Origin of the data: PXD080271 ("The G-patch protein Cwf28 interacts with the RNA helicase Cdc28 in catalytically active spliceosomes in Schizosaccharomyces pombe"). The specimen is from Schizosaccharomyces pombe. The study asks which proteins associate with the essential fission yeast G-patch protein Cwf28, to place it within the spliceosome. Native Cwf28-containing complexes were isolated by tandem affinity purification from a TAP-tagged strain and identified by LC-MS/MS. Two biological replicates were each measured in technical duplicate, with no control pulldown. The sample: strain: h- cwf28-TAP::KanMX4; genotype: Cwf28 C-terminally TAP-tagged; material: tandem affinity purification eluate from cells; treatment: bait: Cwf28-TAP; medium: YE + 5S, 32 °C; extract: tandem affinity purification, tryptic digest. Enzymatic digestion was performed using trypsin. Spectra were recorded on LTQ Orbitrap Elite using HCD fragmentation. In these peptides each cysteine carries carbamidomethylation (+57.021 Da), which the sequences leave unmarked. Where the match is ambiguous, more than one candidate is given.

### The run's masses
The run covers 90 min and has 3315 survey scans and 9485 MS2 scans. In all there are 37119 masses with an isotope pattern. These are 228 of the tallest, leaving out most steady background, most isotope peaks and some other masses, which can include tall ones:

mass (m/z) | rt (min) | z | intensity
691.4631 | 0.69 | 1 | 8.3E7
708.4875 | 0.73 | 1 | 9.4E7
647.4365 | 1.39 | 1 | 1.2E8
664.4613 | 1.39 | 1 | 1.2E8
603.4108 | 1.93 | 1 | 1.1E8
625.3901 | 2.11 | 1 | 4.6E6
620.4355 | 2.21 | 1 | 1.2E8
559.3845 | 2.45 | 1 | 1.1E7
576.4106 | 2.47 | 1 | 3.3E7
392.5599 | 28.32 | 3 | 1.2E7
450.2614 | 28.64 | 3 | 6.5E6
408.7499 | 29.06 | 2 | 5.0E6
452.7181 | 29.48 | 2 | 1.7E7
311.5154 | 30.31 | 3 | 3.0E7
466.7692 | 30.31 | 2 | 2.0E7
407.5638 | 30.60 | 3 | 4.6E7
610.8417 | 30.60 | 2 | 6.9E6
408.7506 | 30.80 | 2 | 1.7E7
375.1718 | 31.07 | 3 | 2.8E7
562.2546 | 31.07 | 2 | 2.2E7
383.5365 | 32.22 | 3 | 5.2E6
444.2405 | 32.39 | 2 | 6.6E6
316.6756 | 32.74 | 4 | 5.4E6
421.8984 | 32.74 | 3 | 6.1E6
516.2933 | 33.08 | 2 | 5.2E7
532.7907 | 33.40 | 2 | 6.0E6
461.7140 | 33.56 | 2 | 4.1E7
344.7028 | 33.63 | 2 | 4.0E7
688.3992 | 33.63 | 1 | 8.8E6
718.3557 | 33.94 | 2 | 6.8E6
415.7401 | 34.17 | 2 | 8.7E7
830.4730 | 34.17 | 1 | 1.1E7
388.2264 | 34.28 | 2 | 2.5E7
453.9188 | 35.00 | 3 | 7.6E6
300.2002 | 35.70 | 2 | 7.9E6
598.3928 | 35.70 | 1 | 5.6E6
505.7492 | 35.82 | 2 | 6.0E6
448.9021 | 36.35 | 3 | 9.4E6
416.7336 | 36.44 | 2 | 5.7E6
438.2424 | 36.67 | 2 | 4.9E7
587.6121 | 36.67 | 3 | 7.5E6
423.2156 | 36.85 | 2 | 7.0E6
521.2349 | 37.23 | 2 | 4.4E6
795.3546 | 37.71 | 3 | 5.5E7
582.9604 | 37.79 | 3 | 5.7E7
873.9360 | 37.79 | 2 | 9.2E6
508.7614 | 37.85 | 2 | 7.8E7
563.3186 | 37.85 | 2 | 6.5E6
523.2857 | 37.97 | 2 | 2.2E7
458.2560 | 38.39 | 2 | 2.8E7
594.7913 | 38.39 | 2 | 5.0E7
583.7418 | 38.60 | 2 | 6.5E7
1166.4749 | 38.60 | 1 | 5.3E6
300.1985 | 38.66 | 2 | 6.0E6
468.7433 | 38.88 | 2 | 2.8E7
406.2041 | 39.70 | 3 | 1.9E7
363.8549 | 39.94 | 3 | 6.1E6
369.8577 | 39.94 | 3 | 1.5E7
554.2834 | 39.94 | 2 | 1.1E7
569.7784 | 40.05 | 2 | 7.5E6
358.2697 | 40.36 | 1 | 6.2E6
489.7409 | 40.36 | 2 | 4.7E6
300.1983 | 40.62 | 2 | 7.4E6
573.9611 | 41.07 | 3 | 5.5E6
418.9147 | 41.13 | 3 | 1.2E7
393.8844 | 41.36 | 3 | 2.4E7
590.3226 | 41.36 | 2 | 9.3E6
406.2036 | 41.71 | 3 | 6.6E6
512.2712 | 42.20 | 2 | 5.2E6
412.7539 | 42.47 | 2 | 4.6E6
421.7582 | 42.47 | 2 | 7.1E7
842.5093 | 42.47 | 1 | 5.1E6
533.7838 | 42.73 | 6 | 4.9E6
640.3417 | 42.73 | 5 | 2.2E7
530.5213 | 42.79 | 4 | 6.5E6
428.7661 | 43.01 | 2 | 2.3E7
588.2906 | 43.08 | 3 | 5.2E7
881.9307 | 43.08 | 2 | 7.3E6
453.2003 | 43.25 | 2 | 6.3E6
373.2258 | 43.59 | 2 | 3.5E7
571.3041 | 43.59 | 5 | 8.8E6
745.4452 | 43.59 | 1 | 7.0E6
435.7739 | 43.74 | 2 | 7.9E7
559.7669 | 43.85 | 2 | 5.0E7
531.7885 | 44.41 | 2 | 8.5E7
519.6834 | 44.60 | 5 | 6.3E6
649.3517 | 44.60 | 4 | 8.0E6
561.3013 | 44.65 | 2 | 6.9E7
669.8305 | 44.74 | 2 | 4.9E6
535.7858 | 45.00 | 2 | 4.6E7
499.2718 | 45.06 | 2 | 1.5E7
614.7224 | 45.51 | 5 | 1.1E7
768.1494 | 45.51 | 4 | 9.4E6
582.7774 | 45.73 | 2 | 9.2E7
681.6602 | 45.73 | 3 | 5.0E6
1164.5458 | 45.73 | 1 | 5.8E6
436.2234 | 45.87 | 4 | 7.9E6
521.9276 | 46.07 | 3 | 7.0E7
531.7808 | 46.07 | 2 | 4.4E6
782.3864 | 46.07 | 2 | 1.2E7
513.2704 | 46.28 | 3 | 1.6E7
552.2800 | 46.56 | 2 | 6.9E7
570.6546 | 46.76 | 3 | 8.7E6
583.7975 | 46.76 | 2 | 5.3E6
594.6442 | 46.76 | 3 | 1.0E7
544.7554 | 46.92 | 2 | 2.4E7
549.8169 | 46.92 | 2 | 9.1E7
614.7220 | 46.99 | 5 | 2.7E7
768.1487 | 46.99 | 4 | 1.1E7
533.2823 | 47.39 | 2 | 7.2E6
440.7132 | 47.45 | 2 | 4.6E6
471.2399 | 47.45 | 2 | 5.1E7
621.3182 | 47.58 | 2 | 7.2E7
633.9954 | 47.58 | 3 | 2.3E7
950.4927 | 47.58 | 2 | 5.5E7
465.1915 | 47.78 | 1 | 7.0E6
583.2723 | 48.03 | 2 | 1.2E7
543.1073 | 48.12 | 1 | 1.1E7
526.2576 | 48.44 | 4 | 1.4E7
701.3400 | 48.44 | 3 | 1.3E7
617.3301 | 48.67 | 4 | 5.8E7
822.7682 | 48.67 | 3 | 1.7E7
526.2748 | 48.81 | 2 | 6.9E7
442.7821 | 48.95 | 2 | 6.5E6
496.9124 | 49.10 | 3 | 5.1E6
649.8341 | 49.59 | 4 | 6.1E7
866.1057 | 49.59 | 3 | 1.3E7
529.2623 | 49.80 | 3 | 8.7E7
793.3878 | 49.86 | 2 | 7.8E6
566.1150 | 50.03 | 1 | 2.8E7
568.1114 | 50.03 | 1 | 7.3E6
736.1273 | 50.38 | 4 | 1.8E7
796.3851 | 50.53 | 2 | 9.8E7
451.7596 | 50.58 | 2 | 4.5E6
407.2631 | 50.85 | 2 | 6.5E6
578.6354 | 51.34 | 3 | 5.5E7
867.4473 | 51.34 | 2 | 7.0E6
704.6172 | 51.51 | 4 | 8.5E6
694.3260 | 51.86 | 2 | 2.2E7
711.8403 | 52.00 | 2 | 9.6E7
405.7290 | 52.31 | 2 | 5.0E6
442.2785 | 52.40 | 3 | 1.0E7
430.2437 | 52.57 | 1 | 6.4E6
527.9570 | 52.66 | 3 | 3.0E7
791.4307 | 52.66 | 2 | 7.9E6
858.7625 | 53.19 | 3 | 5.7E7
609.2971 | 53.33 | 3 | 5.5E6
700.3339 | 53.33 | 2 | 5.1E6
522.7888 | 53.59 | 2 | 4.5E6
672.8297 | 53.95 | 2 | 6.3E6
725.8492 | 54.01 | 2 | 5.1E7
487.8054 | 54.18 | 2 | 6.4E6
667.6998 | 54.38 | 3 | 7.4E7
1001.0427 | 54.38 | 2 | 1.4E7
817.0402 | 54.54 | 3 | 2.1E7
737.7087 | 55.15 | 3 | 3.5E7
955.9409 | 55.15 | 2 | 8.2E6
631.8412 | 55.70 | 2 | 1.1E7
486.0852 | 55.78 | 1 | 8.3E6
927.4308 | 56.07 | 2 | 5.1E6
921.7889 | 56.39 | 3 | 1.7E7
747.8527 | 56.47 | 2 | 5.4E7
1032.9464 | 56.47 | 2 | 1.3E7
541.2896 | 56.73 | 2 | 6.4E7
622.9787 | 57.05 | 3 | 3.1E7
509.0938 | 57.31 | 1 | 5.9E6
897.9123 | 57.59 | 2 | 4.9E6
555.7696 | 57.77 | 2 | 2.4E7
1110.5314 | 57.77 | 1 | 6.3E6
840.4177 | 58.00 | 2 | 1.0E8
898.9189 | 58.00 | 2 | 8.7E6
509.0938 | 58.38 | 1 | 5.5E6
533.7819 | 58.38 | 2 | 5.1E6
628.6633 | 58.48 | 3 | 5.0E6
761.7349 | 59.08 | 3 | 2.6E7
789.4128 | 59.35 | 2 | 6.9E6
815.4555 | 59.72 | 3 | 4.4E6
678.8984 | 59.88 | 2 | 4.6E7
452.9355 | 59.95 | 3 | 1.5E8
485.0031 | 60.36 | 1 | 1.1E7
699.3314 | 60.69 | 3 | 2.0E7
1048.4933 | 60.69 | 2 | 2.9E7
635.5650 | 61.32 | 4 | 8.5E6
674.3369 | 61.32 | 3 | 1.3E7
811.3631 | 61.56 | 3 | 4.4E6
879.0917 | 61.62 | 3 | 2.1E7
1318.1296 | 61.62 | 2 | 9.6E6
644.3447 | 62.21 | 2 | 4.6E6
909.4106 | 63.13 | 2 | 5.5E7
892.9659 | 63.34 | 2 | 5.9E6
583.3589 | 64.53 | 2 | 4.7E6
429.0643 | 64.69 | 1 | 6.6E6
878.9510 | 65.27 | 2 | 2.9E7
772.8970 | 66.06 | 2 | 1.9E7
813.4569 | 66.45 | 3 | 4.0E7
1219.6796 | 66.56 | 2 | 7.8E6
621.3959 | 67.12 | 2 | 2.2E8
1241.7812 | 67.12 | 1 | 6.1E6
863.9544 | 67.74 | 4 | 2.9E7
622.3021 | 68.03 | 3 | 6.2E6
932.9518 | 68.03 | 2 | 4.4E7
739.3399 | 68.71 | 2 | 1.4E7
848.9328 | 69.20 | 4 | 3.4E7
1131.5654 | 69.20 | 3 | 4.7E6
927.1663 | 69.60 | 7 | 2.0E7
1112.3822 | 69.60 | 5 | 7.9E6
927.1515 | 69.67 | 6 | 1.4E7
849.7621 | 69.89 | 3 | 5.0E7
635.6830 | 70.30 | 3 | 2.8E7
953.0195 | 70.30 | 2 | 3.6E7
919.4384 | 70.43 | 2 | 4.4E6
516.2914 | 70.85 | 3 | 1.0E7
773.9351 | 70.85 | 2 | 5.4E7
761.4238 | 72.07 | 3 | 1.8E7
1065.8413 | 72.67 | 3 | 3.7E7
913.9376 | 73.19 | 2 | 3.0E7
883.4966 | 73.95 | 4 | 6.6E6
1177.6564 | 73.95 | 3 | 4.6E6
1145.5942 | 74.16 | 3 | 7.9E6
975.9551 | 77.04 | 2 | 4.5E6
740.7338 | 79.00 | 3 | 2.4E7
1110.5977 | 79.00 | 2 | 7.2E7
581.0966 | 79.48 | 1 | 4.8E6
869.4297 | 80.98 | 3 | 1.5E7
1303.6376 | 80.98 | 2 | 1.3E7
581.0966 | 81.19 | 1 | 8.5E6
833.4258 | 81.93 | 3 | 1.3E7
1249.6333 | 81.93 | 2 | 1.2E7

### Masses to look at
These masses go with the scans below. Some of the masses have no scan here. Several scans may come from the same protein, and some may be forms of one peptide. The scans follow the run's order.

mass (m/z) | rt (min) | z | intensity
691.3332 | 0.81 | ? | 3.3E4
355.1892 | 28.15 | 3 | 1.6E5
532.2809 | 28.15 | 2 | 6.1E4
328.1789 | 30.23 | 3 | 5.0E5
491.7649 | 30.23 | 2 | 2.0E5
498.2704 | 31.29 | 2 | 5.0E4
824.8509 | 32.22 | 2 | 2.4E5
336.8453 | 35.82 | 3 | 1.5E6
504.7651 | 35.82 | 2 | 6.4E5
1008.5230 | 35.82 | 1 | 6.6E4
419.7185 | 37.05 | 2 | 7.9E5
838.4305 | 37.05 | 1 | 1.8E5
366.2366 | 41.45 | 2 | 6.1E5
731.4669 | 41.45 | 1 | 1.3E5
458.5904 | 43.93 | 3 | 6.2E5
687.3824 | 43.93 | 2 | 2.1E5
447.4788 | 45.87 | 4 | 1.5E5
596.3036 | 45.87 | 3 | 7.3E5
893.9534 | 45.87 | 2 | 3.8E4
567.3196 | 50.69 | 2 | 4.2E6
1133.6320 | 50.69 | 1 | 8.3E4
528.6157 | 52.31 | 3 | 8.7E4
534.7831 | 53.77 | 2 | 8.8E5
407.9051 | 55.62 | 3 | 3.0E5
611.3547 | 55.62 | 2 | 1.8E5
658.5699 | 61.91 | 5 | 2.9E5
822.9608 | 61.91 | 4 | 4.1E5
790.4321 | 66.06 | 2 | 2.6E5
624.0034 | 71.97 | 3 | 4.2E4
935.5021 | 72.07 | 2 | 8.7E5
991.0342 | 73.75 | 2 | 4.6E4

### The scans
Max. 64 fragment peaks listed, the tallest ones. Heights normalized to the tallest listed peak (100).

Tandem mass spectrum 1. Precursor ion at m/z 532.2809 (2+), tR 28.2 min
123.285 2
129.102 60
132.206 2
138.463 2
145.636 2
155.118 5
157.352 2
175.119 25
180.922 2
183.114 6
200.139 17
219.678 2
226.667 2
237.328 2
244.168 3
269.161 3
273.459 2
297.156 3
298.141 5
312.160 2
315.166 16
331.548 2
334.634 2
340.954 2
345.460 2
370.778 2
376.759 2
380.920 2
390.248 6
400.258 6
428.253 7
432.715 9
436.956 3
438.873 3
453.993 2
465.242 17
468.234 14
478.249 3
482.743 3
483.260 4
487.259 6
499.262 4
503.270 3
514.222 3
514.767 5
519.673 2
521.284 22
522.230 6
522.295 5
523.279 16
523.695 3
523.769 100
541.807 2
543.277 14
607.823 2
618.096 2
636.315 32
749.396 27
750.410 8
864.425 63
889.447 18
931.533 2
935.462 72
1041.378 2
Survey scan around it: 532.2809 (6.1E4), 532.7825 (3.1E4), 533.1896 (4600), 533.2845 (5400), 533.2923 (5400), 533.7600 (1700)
Labelled peaks: 175.119 (y1); 390.248 (y3); 521.284 (y4); 636.315 (y5); 749.396 (y6); 864.425 (y7); 432.715 (y7++); 935.462 (y8); 468.234 (y8++); 200.139 (b2); 315.166 (b3); 428.253 (b4); 543.277 (b5); 889.447 (b8); 183.114 (b2-NH3); 297.156 (b3-H2O); 298.141 (b3-NH3); 400.258 (a4); 523.279 (prec-H2O++); 523.769 (prec-NH3++)
Best match: KADIDMSKR
Match confidence: very high, 99%
Also possible: none in contention

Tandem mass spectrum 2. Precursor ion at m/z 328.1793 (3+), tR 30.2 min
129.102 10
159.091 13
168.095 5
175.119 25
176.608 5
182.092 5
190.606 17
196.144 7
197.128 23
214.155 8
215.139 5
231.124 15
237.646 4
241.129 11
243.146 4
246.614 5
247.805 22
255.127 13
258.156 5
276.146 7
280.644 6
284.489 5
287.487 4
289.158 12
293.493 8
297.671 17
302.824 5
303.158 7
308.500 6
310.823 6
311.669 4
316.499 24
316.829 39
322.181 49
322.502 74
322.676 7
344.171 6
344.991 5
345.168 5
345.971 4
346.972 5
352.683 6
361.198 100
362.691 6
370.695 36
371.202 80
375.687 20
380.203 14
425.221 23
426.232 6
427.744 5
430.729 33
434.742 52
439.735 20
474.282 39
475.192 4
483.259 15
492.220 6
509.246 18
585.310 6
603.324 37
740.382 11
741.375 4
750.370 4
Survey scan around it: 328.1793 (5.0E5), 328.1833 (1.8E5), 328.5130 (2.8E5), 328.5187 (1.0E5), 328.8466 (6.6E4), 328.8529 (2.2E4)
Labelled peaks: 175.119 (y1); 361.198 (y2); 474.282 (y3); 237.646 (y3++); 603.324 (y4); 740.382 (y5); 370.695 (y5++); 434.742 (y6++); 243.146 (b2); 380.203 (b3); 190.606 (b3++); 509.246 (b4); 255.127 (b4++); 311.669 (b5++); 344.171 (y2-NH3); 585.310 (y4-H2O); 426.232 (y6-NH3++); 182.092 (b3-NH3++); 492.220 (b4-NH3); 246.614 (b4-NH3++); 303.158 (b5-NH3++); 322.502 (prec-NH3+++); 159.091 (immonium W)
Best match: NKHEIWR
Match confidence: very high, 99%
Also possible: none in contention

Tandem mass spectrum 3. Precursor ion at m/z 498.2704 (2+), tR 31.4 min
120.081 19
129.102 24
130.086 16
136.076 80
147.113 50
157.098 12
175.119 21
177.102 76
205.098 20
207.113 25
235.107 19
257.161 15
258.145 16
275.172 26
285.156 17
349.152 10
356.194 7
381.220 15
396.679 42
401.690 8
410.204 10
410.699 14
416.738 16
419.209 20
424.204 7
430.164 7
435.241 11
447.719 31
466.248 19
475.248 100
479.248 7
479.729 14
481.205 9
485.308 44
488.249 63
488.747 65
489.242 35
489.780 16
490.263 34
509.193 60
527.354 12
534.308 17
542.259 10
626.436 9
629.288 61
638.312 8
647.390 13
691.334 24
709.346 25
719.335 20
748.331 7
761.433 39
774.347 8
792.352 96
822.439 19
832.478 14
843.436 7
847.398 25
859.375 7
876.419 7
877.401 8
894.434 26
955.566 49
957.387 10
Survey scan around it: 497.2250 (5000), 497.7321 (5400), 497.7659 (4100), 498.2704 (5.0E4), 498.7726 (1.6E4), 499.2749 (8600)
Labelled peaks: 147.113 (y1); 435.241 (y3); 534.308 (y4); 647.390 (y5); 761.433 (y6); 381.220 (y6++); 832.478 (y7); 416.738 (y7++); 235.107 (b2); 349.152 (b3); 129.102 (y1-H2O); 130.086 (y1-NH3); 207.113 (a2); 136.076 (immonium Y)
Best match: YANIVCKK
Match confidence: very high, 99%
Also possible: none in contention

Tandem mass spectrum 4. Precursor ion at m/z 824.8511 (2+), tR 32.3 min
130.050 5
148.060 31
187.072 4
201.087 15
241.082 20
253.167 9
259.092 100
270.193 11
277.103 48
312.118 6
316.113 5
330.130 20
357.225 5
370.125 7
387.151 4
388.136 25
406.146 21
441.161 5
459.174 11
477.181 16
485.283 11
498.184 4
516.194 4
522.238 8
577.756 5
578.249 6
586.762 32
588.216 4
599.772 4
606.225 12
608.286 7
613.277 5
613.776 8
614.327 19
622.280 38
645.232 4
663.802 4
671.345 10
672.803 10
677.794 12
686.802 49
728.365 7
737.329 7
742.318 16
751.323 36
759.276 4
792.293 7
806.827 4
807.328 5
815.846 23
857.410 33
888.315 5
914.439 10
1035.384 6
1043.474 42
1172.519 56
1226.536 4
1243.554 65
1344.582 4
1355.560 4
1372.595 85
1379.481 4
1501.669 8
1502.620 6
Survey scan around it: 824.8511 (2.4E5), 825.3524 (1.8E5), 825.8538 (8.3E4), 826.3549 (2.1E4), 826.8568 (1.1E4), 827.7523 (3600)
Labelled peaks: 148.060 (y1); 277.103 (y2); 406.146 (y3); 477.181 (y4); 606.225 (y5); 792.293 (y7); 1035.384 (y10); 270.193 (b2); 357.225 (b3); 485.283 (b4); 614.327 (b5); 671.345 (b6); 728.365 (b7); 857.410 (b8); 914.439 (b9); 1043.474 (b10); 522.238 (b10++); 1172.519 (b11); 586.762 (b11++); 1243.554 (b12); 622.280 (b12++); 1372.595 (b13); 686.802 (b13++); 751.323 (b14++); 130.050 (y1-H2O); 259.092 (y2-H2O); 388.136 (y3-H2O); 459.174 (y4-H2O); 588.216 (y5-H2O); 253.167 (b2-NH3); 577.756 (b11-H2O++); 578.249 (b11-NH3++); 1226.536 (b12-NH3); 613.277 (b12-H2O++); 1355.560 (b13-NH3); 677.794 (b13-H2O++); 742.318 (b14-H2O++); 815.846 (prec-H2O++); 187.072 (int(EG)); 201.087 (int(EA)); 312.118 (int(EEA-H2O)); 316.113 (int(EGE)); 330.130 (int(EEA)); 387.151 (int(GEEA))
Best match: LRSQEGGEGEEAEEE
Match confidence: very high, 99%
Also possible: none in contention

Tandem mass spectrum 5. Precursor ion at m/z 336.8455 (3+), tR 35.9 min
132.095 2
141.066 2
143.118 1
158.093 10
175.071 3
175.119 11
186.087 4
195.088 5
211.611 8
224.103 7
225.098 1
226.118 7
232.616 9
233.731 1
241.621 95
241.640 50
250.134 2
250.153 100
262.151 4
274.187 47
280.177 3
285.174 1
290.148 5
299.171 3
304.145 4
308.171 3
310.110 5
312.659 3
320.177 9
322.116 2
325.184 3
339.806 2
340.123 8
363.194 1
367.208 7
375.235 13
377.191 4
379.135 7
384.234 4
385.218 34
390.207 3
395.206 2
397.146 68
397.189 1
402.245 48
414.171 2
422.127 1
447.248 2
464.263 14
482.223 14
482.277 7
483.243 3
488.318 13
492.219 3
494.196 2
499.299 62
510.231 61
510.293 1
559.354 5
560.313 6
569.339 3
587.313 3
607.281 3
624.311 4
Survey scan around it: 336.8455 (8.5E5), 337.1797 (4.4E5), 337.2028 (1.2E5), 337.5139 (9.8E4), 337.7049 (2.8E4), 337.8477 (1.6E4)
Labelled peaks: 175.119 (y1); 274.187 (y2); 402.245 (y3); 499.299 (y4); 250.153 (y4++); 447.248 (y8++); 340.123 (b3); 397.146 (b4); 510.231 (b5); 607.281 (b6); 304.145 (b6++); 158.093 (y1-NH3); 384.234 (y3-H2O); 385.218 (y3-NH3); 482.277 (y4-NH3); 241.640 (y4-NH3++); 322.116 (b3-H2O); 379.135 (b4-H2O); 492.219 (b5-H2O); 175.071 (a2); 195.088 (int(HG)); 225.098 (int(SH)); 226.118 (int(PQ)); 308.171 (int(HGI)); 325.184 (int(PQV)); 395.206 (int(SHGI))
Best match: DSHGIPQVR
Match confidence: very high, 99%
Also possible: none in contention

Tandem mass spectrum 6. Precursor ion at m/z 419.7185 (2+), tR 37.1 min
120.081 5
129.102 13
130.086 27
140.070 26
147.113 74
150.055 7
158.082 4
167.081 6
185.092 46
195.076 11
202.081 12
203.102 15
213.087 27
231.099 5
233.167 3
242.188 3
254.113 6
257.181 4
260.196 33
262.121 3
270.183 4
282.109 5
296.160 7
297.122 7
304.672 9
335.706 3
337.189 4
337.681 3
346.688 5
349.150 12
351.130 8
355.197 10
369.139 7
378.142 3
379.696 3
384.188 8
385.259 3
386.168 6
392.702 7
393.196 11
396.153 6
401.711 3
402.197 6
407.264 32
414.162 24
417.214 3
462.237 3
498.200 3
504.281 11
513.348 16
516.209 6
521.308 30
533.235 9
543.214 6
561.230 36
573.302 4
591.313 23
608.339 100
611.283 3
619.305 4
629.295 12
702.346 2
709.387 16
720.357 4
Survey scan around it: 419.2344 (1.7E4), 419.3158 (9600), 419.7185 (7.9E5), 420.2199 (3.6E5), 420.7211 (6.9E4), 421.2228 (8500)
Labelled peaks: 147.113 (y1); 260.196 (y2); 407.264 (y3); 521.308 (y4); 608.339 (y5); 304.672 (y5++); 709.387 (y6); 355.197 (y6++); 231.099 (b2); 129.102 (y1-H2O); 130.086 (y1-NH3); 242.188 (y2-H2O); 504.281 (y4-NH3); 591.313 (y5-NH3); 296.160 (y5-NH3++); 346.688 (y6-NH3++); 213.087 (b2-H2O); 414.162 (b4-H2O); 561.230 (b5-H2O); 203.102 (a2); 202.081 (int(SN)); 349.150 (int(SNF)); 462.237 (int(SNFI)); 120.081 (immonium F)
Best match: ETSNFIK
Match confidence: very high, 99%
Also possible: none in contention

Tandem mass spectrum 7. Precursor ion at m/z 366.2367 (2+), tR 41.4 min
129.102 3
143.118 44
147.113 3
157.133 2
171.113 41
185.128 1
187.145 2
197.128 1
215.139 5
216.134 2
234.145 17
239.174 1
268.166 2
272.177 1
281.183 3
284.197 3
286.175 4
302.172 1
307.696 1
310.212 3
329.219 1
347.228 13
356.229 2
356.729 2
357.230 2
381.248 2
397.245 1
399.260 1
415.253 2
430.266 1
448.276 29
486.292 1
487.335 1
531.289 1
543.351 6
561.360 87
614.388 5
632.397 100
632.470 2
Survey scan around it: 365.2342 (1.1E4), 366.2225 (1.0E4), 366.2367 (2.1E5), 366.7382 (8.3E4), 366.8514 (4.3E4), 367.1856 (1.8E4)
Labelled peaks: 147.113 (y1); 234.145 (y2); 347.228 (y3); 448.276 (y4); 561.360 (y5); 281.183 (y5++); 632.397 (y6); 171.113 (b2); 284.197 (b3); 129.102 (y1-H2O); 216.134 (y2-H2O); 329.219 (y3-H2O); 430.266 (y4-H2O); 543.351 (y5-H2O); 272.177 (y5-H2O++); 614.388 (y6-H2O); 307.696 (y6-H2O++); 143.118 (a2); 357.230 (prec-H2O++); 157.133 (int(AL-CO)); 185.128 (int(AL)); 187.145 (int(LT-CO)); 197.128 (int(LT-H2O)); 215.139 (int(LT)); 268.166 (int(ALT-H2O)); 286.175 (int(ALT)); 302.172 (int(TLS)); 399.260 (int(ALTL)); 415.253 (int(LTLS))
Best match: VALTLSK
Match confidence: very high, 99%
Also possible: none in contention

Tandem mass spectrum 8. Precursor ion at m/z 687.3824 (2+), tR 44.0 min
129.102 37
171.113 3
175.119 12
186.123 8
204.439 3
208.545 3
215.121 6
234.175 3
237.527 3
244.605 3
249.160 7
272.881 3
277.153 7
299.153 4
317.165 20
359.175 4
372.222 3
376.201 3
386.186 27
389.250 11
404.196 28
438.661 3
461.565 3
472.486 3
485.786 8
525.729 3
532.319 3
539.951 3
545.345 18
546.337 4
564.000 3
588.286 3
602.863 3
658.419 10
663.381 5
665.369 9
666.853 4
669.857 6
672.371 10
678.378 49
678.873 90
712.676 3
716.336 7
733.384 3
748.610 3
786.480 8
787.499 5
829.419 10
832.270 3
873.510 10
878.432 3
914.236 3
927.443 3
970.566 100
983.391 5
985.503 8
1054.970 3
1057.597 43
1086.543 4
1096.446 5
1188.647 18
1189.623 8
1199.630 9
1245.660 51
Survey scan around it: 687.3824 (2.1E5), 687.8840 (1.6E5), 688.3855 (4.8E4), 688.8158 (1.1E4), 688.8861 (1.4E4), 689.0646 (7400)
Labelled peaks: 175.119 (y1); 389.250 (y3); 545.345 (y5); 658.419 (y6); 786.480 (y7); 873.510 (y8); 970.566 (y9); 485.786 (y9++); 1057.597 (y10); 1188.647 (y11); 1245.660 (y12); 186.123 (b2); 317.165 (b3); 404.196 (b4); 588.286 (b6); 716.336 (b7); 829.419 (b8); 985.503 (b10); 1086.543 (b11); 1199.630 (b12); 372.222 (y3-NH3); 299.153 (b3-H2O); 386.186 (b4-H2O); 376.201 (a4); 678.378 (prec-H2O++); 678.873 (prec-NH3++); 171.113 (int(IG))
Best match: KGMSPSQIGVTLR
Match confidence: very high, 99%
Also possible: none in contention

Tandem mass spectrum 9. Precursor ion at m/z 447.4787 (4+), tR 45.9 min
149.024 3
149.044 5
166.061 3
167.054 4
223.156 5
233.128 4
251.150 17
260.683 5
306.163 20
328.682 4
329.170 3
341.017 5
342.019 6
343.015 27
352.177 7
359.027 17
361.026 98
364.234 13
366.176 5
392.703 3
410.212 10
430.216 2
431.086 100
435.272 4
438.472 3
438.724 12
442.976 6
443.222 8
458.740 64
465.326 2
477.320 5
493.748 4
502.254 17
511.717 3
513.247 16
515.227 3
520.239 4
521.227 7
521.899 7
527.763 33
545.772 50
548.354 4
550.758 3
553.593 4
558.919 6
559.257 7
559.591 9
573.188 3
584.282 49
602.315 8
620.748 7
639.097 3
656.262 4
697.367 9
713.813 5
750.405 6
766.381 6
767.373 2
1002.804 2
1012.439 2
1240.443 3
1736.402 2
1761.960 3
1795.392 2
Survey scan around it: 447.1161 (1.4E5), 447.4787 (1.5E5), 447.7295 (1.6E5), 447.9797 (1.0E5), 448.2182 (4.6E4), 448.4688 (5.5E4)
Labelled peaks: 328.682 (y7++); 410.212 (y8++); 458.740 (y9++); 306.163 (y9+++); 502.254 (y10++); 545.772 (y11++); 602.315 (y12++); 251.150 (b2); 366.176 (b3); 513.247 (b4); 584.282 (b5); 697.367 (b6); 392.703 (b7++); 493.748 (y10-NH3++); 766.381 (b7-H2O); 223.156 (a2); 442.976 (prec-H2O++++); 443.222 (prec-NH3++++)
Best match: HIDFALSSPYGGGRPGR
Match confidence: very high, 99%
Also possible: none in contention

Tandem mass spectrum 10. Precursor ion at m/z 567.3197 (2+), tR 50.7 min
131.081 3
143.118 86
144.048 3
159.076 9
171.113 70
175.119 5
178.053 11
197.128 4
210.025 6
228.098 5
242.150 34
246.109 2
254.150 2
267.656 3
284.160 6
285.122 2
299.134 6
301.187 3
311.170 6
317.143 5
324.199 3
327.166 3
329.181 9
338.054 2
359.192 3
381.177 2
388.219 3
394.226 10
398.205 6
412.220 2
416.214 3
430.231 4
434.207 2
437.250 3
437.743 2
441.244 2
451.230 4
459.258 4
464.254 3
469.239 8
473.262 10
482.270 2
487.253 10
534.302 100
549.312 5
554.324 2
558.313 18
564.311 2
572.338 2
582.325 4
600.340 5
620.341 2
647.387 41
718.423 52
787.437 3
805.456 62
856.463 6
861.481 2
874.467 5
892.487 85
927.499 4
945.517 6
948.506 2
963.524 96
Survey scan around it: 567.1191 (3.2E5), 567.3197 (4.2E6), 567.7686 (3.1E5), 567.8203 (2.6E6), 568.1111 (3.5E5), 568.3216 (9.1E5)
Labelled peaks: 175.119 (y1); 437.250 (y3); 534.302 (y4); 647.387 (y5); 324.199 (y5++); 718.423 (y6); 805.456 (y7); 892.487 (y8); 963.524 (y9); 482.270 (y9++); 171.113 (b2); 242.150 (b3); 329.181 (b4); 416.214 (b5); 487.253 (b6); 600.340 (b7); 394.226 (y7-H2O++); 437.743 (y8-H2O++); 945.517 (y9-H2O); 473.262 (y9-H2O++); 311.170 (b4-H2O); 398.205 (b5-H2O); 469.239 (b6-H2O); 582.325 (b7-H2O); 143.118 (a2); 301.187 (a4); 388.219 (a5); 459.258 (a6); 572.338 (a7); 558.313 (prec-H2O++); 131.081 (int(AS-CO)); 159.076 (int(AS)); 228.098 (int(ASS-H2O)); 246.109 (int(ASS)); 317.143 (int(ASSA)); 359.192 (int(IASS))
Best match: GIASSALPYVR
Match confidence: very high, 99%
Also possible: none in contention

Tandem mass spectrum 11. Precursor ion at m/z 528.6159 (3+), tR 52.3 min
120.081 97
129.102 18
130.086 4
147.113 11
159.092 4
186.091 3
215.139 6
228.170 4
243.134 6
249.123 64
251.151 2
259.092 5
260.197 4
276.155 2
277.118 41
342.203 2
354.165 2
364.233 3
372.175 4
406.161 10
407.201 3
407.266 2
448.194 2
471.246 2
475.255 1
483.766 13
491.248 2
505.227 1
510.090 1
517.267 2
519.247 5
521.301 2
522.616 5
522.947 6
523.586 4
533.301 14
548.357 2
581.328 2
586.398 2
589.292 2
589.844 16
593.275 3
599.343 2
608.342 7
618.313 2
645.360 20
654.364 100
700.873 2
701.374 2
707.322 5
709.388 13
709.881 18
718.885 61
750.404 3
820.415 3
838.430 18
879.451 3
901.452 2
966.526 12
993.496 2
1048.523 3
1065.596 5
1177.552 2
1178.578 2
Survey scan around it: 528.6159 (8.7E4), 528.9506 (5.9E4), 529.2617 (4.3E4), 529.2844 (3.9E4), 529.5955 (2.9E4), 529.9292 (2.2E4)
Compared with scan 6, the neutral mass is about 745.40 Da heavier. Shared peaks include that scan's y1, y2, y3, y5 and y6.
Labelled peaks: 147.113 (y1); 260.197 (y2); 407.266 (y3); 608.342 (y5); 709.388 (y6); 838.430 (y7); 966.526 (y8); 483.766 (y8++); 1065.596 (y9); 533.301 (y9++); 589.844 (y10++); 654.364 (y11++); 718.885 (y12++); 277.118 (b2); 406.161 (b3); 519.247 (b4); 618.313 (b5); 589.292 (b10++); 129.102 (y1-H2O); 130.086 (y1-NH3); 820.415 (y7-H2O); 475.255 (y8-NH3++); 581.328 (y10-NH3++); 645.360 (y11-H2O++); 709.881 (y12-H2O++); 249.123 (a2); 491.248 (a4); 522.616 (prec-H2O+++); 215.139 (int(EI-CO)); 228.170 (int(VK)); 243.134 (int(EI)); 259.092 (int(EE)); 342.203 (int(EIV)); 354.165 (int(EEI-H2O)); 372.175 (int(EEI)); 471.246 (int(EEIV)); 120.081 (immonium F); 522.947 (prec-H2O+++ M+1)
Best match: FEEIVKETSNFIK
Match confidence: very high, 99%
Also possible: none in contention

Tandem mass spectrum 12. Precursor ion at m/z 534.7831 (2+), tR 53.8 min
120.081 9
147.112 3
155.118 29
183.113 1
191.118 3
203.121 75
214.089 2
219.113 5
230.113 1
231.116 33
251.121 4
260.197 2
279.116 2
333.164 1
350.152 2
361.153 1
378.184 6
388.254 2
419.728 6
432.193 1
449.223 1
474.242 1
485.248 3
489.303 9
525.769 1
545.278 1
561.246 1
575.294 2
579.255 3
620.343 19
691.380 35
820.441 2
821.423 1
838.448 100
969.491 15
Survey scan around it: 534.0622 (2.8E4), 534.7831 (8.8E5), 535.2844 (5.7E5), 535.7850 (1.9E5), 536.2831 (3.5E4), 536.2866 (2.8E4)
Labelled peaks: 147.112 (y1); 260.197 (y2); 388.254 (y3); 489.303 (y4); 620.343 (y5); 691.380 (y6); 838.448 (y7); 419.728 (y7++); 969.491 (y8); 485.248 (y8++); 231.116 (b2); 378.184 (b3); 449.223 (b4); 820.441 (y7-H2O); 821.423 (y7-NH3); 203.121 (a2); 191.118 (int(FA-CO)); 219.113 (int(FA)); 230.113 (int(TQ)); 251.121 (int(MF-CO)); 279.116 (int(MF)); 350.152 (int(MFA)); 361.153 (int(MTQ)); 432.193 (int(AMTQ)); 474.242 (int(MTQI)); 120.081 (immonium F)
Best match: VMFAMTQIK
Match confidence: very high, 99%
Also possible: none in contention

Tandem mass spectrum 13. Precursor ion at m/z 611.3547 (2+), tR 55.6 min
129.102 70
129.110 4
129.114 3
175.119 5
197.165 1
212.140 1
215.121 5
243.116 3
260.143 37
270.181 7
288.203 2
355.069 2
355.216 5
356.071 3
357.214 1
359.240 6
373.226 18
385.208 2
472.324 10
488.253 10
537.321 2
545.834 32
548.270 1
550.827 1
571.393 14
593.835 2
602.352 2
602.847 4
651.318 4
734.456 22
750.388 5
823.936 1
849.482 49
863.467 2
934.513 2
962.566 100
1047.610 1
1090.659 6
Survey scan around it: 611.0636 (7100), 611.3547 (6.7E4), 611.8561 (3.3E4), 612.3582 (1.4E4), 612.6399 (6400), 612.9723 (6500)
Labelled peaks: 175.119 (y1); 288.203 (y2); 359.240 (y3); 472.324 (y4); 571.393 (y5); 734.456 (y6); 849.482 (y7); 962.566 (y8); 1090.659 (y9); 545.834 (y9++); 260.143 (b2); 373.226 (b3); 488.253 (b4); 651.318 (b5); 750.388 (b6); 863.467 (b7); 934.513 (b8); 537.321 (y9-NH3++); 243.116 (b2-NH3); 355.216 (b3-H2O); 602.352 (prec-H2O++); 602.847 (prec-NH3++); 357.214 (int(KLD)); 129.114 (immonium R)
Best match: MKLDYVLALR
Match confidence: very high, 99%
Also possible: none in contention

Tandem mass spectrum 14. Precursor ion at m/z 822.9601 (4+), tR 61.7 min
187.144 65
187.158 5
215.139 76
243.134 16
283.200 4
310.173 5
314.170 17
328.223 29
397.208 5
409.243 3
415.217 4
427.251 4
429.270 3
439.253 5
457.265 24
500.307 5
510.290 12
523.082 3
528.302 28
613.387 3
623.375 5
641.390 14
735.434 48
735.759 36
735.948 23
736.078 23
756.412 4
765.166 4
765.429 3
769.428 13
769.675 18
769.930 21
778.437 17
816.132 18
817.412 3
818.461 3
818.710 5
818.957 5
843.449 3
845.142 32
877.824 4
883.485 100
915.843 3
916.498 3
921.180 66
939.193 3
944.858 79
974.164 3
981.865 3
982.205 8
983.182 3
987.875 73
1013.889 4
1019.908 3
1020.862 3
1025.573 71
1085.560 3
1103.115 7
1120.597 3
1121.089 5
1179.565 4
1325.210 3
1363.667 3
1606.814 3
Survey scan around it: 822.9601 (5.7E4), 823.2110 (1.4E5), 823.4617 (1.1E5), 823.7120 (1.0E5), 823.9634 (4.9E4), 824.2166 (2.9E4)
Labelled peaks: 310.173 (y2); 409.243 (y3); 778.437 (y20+++); 816.132 (y21+++); 845.142 (y22+++); 883.485 (y23+++); 921.180 (y24+++); 944.858 (y25+++); 987.875 (y26+++); 1025.573 (y27+++); 769.428 (y27++++); 215.139 (b2); 328.223 (b3); 457.265 (b4); 528.302 (b5); 641.390 (b6); 756.412 (b7); 843.449 (b8); 439.253 (b4-H2O); 510.290 (b5-H2O); 623.375 (b6-H2O); 187.144 (a2); 429.270 (a4); 500.307 (a5); 613.387 (a6); 818.461 (prec-H2O++++); 818.710 (prec-NH3++++); 243.134 (int(LE)); 314.170 (int(LEA)); 427.251 (int(LLEA)); 769.675 (y27++++ M+1); 769.930 (y27++++ M+2); 818.957 (prec-NH3++++ M+1)
Best match: TLLEAIDSIEPPARPTDKPLRLPLQDVYK
Match confidence: high, 90%
Also possible: none in contention

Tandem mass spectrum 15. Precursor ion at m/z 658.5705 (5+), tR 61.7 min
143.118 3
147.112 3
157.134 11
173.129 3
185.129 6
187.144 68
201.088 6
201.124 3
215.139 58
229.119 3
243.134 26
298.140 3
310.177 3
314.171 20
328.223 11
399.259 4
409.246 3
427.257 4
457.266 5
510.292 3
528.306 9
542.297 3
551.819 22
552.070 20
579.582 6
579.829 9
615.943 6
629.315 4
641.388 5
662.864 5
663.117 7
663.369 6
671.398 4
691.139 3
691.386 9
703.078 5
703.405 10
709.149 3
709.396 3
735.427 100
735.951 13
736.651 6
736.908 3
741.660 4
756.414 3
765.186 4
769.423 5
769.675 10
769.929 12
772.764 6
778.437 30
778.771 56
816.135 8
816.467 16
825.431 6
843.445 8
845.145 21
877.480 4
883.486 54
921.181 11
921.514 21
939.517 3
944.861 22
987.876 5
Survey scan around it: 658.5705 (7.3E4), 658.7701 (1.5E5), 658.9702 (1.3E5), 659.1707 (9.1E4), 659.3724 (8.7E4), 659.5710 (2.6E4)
The same neutral mass as scan 14, in a different charge state and at about the same time. The peaks in common include scan 14's y3, y20+++, y21+++, y22+++, y23+++, y24+++, y25+++ and y26+++.
Labelled peaks: 147.112 (y1); 310.177 (y2); 409.246 (y3); 671.398 (y11++); 703.078 (y18+++); 735.427 (y19+++); 778.437 (y20+++); 816.135 (y21+++); 845.145 (y22+++); 883.486 (y23+++); 921.181 (y24+++); 944.861 (y25+++); 987.876 (y26+++); 215.139 (b2); 328.223 (b3); 457.266 (b4); 528.306 (b5); 641.388 (b6); 756.414 (b7); 843.445 (b8); 510.292 (b5-H2O); 825.431 (b8-H2O); 187.144 (a2); 157.134 (int(AI-CO)); 173.129 (int(SI-CO)); 185.129 (int(AI)); 201.088 (int(EA)); 201.124 (int(SI)); 229.119 (int(ID)); 243.134 (int(LE)); 314.171 (int(LEA)); 427.257 (int(LLEA)); 778.771 (y20+++ M+1); 816.467 (y21+++ M+1); 921.514 (y24+++ M+1)
Best match: TLLEAIDSIEPPARPTDKPLRLPLQDVYK
Match confidence: very high, 99%
Also possible: none in contention

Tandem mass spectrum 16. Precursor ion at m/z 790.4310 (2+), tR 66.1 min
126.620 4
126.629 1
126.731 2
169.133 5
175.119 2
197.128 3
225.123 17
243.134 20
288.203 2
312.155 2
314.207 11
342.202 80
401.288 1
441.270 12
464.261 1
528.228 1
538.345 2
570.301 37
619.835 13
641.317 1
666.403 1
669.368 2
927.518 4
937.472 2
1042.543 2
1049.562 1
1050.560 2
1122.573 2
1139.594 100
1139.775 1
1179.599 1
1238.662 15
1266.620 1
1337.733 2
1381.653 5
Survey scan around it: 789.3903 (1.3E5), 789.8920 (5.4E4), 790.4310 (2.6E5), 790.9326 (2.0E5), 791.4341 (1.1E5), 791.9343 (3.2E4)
Labelled peaks: 175.119 (y1); 288.203 (y2); 401.288 (y3); 538.345 (y4); 666.403 (y5); 927.518 (y7); 464.261 (y7++); 1042.543 (y8); 1139.594 (y9); 570.301 (y9++); 1238.662 (y10); 619.835 (y10++); 1337.733 (y11); 669.368 (y11++); 243.134 (b2); 342.202 (b3); 441.270 (b4); 1122.573 (y9-NH3); 225.123 (b2-H2O); 314.207 (a3); 169.133 (int(VP-CO)); 197.128 (int(VP)); 312.155 (int(VPD))
Best match: [Acetyl]-SLVVPDNFQHILR
Match confidence: very high, 99%
Also possible: none in contention

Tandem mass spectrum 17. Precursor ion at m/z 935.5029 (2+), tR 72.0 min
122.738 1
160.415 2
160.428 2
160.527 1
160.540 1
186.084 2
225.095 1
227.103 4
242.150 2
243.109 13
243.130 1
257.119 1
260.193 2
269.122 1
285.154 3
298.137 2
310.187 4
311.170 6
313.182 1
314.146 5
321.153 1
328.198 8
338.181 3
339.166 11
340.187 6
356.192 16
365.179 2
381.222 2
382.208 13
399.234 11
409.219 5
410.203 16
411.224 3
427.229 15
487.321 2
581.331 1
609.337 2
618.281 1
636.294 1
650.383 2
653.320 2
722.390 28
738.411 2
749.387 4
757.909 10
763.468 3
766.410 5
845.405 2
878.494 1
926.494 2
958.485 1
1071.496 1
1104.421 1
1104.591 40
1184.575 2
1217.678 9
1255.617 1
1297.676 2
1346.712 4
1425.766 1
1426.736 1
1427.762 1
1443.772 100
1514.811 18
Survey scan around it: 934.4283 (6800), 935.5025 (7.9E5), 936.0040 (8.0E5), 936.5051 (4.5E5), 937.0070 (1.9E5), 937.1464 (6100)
Labelled peaks: 260.193 (y2); 487.321 (y4); 650.383 (y5); 763.468 (y6); 878.494 (y7); 1104.591 (y9); 1217.678 (y10); 609.337 (y10++); 1346.712 (y11); 1443.772 (y12); 722.390 (y12++); 1514.811 (y13); 757.909 (y13++); 186.084 (b2); 243.109 (b3); 356.192 (b4); 427.229 (b5); 653.320 (b7); 766.410 (b8); 1425.766 (y12-H2O); 1426.736 (y12-NH3); 225.095 (b3-H2O); 338.181 (b4-H2O); 339.166 (b4-NH3); 409.219 (b5-H2O); 410.203 (b5-NH3); 636.294 (b7-NH3); 749.387 (b8-NH3); 328.198 (a4); 399.234 (a5); 738.411 (a8); 926.494 (prec-H2O++); 227.103 (int(PE)); 242.150 (int(GLA)); 285.154 (int(NGL)); 298.137 (int(APE)); 340.187 (int(PEL)); 411.224 (int(LAPE))
Best match: ANGLAPELPEDLYNLIK
Match confidence: very high, 98%
Also possible: none in contention

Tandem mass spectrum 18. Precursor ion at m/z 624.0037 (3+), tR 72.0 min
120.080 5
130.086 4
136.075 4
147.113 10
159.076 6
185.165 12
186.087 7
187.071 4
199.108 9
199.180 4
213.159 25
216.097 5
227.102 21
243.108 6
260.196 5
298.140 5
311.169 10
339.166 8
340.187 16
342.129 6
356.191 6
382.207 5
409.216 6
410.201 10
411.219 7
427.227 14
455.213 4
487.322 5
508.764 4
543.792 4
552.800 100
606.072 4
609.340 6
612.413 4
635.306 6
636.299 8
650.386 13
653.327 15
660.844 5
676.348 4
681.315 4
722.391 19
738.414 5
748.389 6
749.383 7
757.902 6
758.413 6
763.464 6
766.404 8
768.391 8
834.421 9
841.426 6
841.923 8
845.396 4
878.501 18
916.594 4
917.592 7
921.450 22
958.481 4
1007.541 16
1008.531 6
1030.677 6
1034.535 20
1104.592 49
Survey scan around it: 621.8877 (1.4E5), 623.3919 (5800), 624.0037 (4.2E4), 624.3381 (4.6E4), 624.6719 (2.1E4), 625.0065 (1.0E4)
The same neutral mass as scan 17, in a different charge state and at about the same time. Shared peaks include scan 17's y4, y5, y6, y7, y9, y10++, y12++ and y13++.
Labelled peaks: 147.113 (y1); 260.196 (y2); 487.322 (y4); 650.386 (y5); 763.464 (y6); 878.501 (y7); 1007.541 (y8); 1104.592 (y9); 552.800 (y9++); 609.340 (y10++); 722.391 (y12++); 757.902 (y13++); 186.087 (b2); 243.108 (b3); 356.191 (b4); 427.227 (b5); 653.327 (b7); 766.404 (b8); 130.086 (y1-NH3); 543.792 (y9-H2O++); 339.166 (b4-NH3); 409.216 (b5-H2O); 410.201 (b5-NH3); 635.306 (b7-H2O); 636.299 (b7-NH3); 748.389 (b8-H2O); 749.383 (b8-NH3); 738.414 (a8); 199.108 (int(PE-CO)); 227.102 (int(PE)); 298.140 (int(APE)); 340.187 (int(PEL)); 342.129 (int(PED)); 455.213 (int(LPED)); 136.075 (immonium Y)
Best match: ANGLAPELPEDLYNLIK
Match confidence: very high, 99%
Also possible: none in contention

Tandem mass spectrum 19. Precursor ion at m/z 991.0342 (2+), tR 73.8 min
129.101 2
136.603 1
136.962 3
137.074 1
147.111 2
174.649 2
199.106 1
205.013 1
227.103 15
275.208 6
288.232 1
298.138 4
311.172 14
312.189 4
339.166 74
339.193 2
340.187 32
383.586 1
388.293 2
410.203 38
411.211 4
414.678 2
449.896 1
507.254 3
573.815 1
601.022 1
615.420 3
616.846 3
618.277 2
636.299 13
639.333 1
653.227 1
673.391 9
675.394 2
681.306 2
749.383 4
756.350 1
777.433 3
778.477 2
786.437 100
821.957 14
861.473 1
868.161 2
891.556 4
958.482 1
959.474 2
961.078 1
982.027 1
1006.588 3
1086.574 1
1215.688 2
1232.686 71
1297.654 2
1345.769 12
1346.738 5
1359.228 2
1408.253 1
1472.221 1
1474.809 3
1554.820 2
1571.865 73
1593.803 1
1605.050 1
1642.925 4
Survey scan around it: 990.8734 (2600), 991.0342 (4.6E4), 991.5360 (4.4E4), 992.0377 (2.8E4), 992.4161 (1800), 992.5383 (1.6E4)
Labelled peaks: 147.111 (y1); 275.208 (y2); 388.293 (y3); 615.420 (y5); 778.477 (y6); 891.556 (y7); 1006.588 (y8); 1232.686 (y10); 616.846 (y10++); 1345.769 (y11); 673.391 (y11++); 1474.809 (y12); 1571.865 (y13); 786.437 (y13++); 1642.925 (y14); 821.957 (y14++); 339.166 (b4); 410.203 (b5); 507.254 (b6); 636.299 (b7); 749.383 (b8); 1593.803 (b15); 129.101 (y1-H2O); 1554.820 (y13-NH3); 777.433 (y13-H2O++); 618.277 (b7-H2O); 311.172 (a4); 982.027 (prec-H2O++); 199.106 (int(PE-CO)); 227.103 (int(PE)); 298.138 (int(APE)); 340.187 (int(PEL)); 681.306 (int(PELPED))
Best match: AN[Ammonia-loss]GLAPELPEDLYNLIKK
Match confidence: moderate, 70%
Also possible: none in contention

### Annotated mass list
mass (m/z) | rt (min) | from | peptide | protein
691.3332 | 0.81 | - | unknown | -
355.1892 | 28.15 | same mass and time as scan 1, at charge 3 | KADIDMSKR | rps1801
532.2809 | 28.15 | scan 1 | KADIDMSKR | rps1801
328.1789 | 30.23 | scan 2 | NKHEIWR | rps901 (or a close relative)
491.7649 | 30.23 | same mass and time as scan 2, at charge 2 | NKHEIWR | rps901 (or a close relative)
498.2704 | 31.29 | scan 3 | YANIVCKK | rps1801
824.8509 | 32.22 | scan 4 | LRSQEGGEGEEAEEE | rps901
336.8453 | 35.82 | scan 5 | DSHGIPQVR | rps13
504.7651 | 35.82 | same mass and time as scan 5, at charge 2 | DSHGIPQVR | rps13
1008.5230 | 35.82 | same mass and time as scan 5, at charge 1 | DSHGIPQVR | rps13
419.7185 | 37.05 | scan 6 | ETSNFIK | tef101 (or a close relative)
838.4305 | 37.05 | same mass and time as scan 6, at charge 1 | ETSNFIK | tef101 (or a close relative)
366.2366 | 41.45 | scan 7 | VALTLSK | rps901 (or a close relative)
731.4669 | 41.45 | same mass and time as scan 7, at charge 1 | VALTLSK | rps901 (or a close relative)
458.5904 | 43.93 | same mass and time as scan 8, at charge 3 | KGMSPSQIGVTLR | rps13
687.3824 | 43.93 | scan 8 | KGMSPSQIGVTLR | rps13
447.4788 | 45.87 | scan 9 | HIDFALSSPYGGGRPGR | rps901 (or a close relative)
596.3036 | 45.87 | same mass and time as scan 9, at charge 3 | HIDFALSSPYGGGRPGR | rps901 (or a close relative)
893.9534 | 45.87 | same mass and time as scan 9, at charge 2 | HIDFALSSPYGGGRPGR | rps901 (or a close relative)
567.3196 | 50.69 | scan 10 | GIASSALPYVR | rps13
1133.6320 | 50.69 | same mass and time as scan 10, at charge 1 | GIASSALPYVR | rps13
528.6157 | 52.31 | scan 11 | FEEIVKETSNFIK | tef101 (or a close relative)
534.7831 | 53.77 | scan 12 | VMFAMTQIK | rps1801
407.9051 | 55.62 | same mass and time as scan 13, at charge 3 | MKLDYVLALR | rps901 (or a close relative)
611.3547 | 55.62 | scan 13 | MKLDYVLALR | rps901 (or a close relative)
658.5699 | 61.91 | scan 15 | TLLEAIDSIEPPARPTDKPLRLPLQDVYK | tef101 (or a close relative)
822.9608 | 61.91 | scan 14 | TLLEAIDSIEPPARPTDKPLRLPLQDVYK | tef101 (or a close relative)
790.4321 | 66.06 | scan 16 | [Acetyl]-SLVVPDNFQHILR | rps1801
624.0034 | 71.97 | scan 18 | ANGLAPELPEDLYNLIK | rps13
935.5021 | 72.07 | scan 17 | ANGLAPELPEDLYNLIK | rps13
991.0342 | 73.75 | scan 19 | AN[Ammonia-loss]GLAPELPEDLYNLIKK (uncertain) | rps13, if the peptide is right

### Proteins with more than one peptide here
- Scans 1, 3, 12 and 16: 4 peptides of Small ribosomal subunit protein uS13A (rps1801, P0CT66). These scans cover residues 2-14, 26-34 and 40-55 of its 152 residues.
- Scans 2, 4, 7, 9 and 13: 5 peptides of Small ribosomal subunit protein uS4A (rps901, Q09757). These scans cover residues 38-51, 91-100, 155-171 and 177-191 of its 191 residues. 4 of the peptides could also come from a close relative.
- Scans 5, 8, 10, 17 and 18: 4 peptides of Small ribosomal subunit protein uS15 (rps13, P28189). These scans cover residues 10-20, 43-64 and 77-93 of its 151 residues. Scan 19 may belong here too.
- Scans 6, 11, 14 and 15: 3 peptides of Elongation factor 1-alpha-A (tef101, P0CT53). These scans cover residues 165-177 and 225-253 of its 460 residues. Each could also come from a close relative.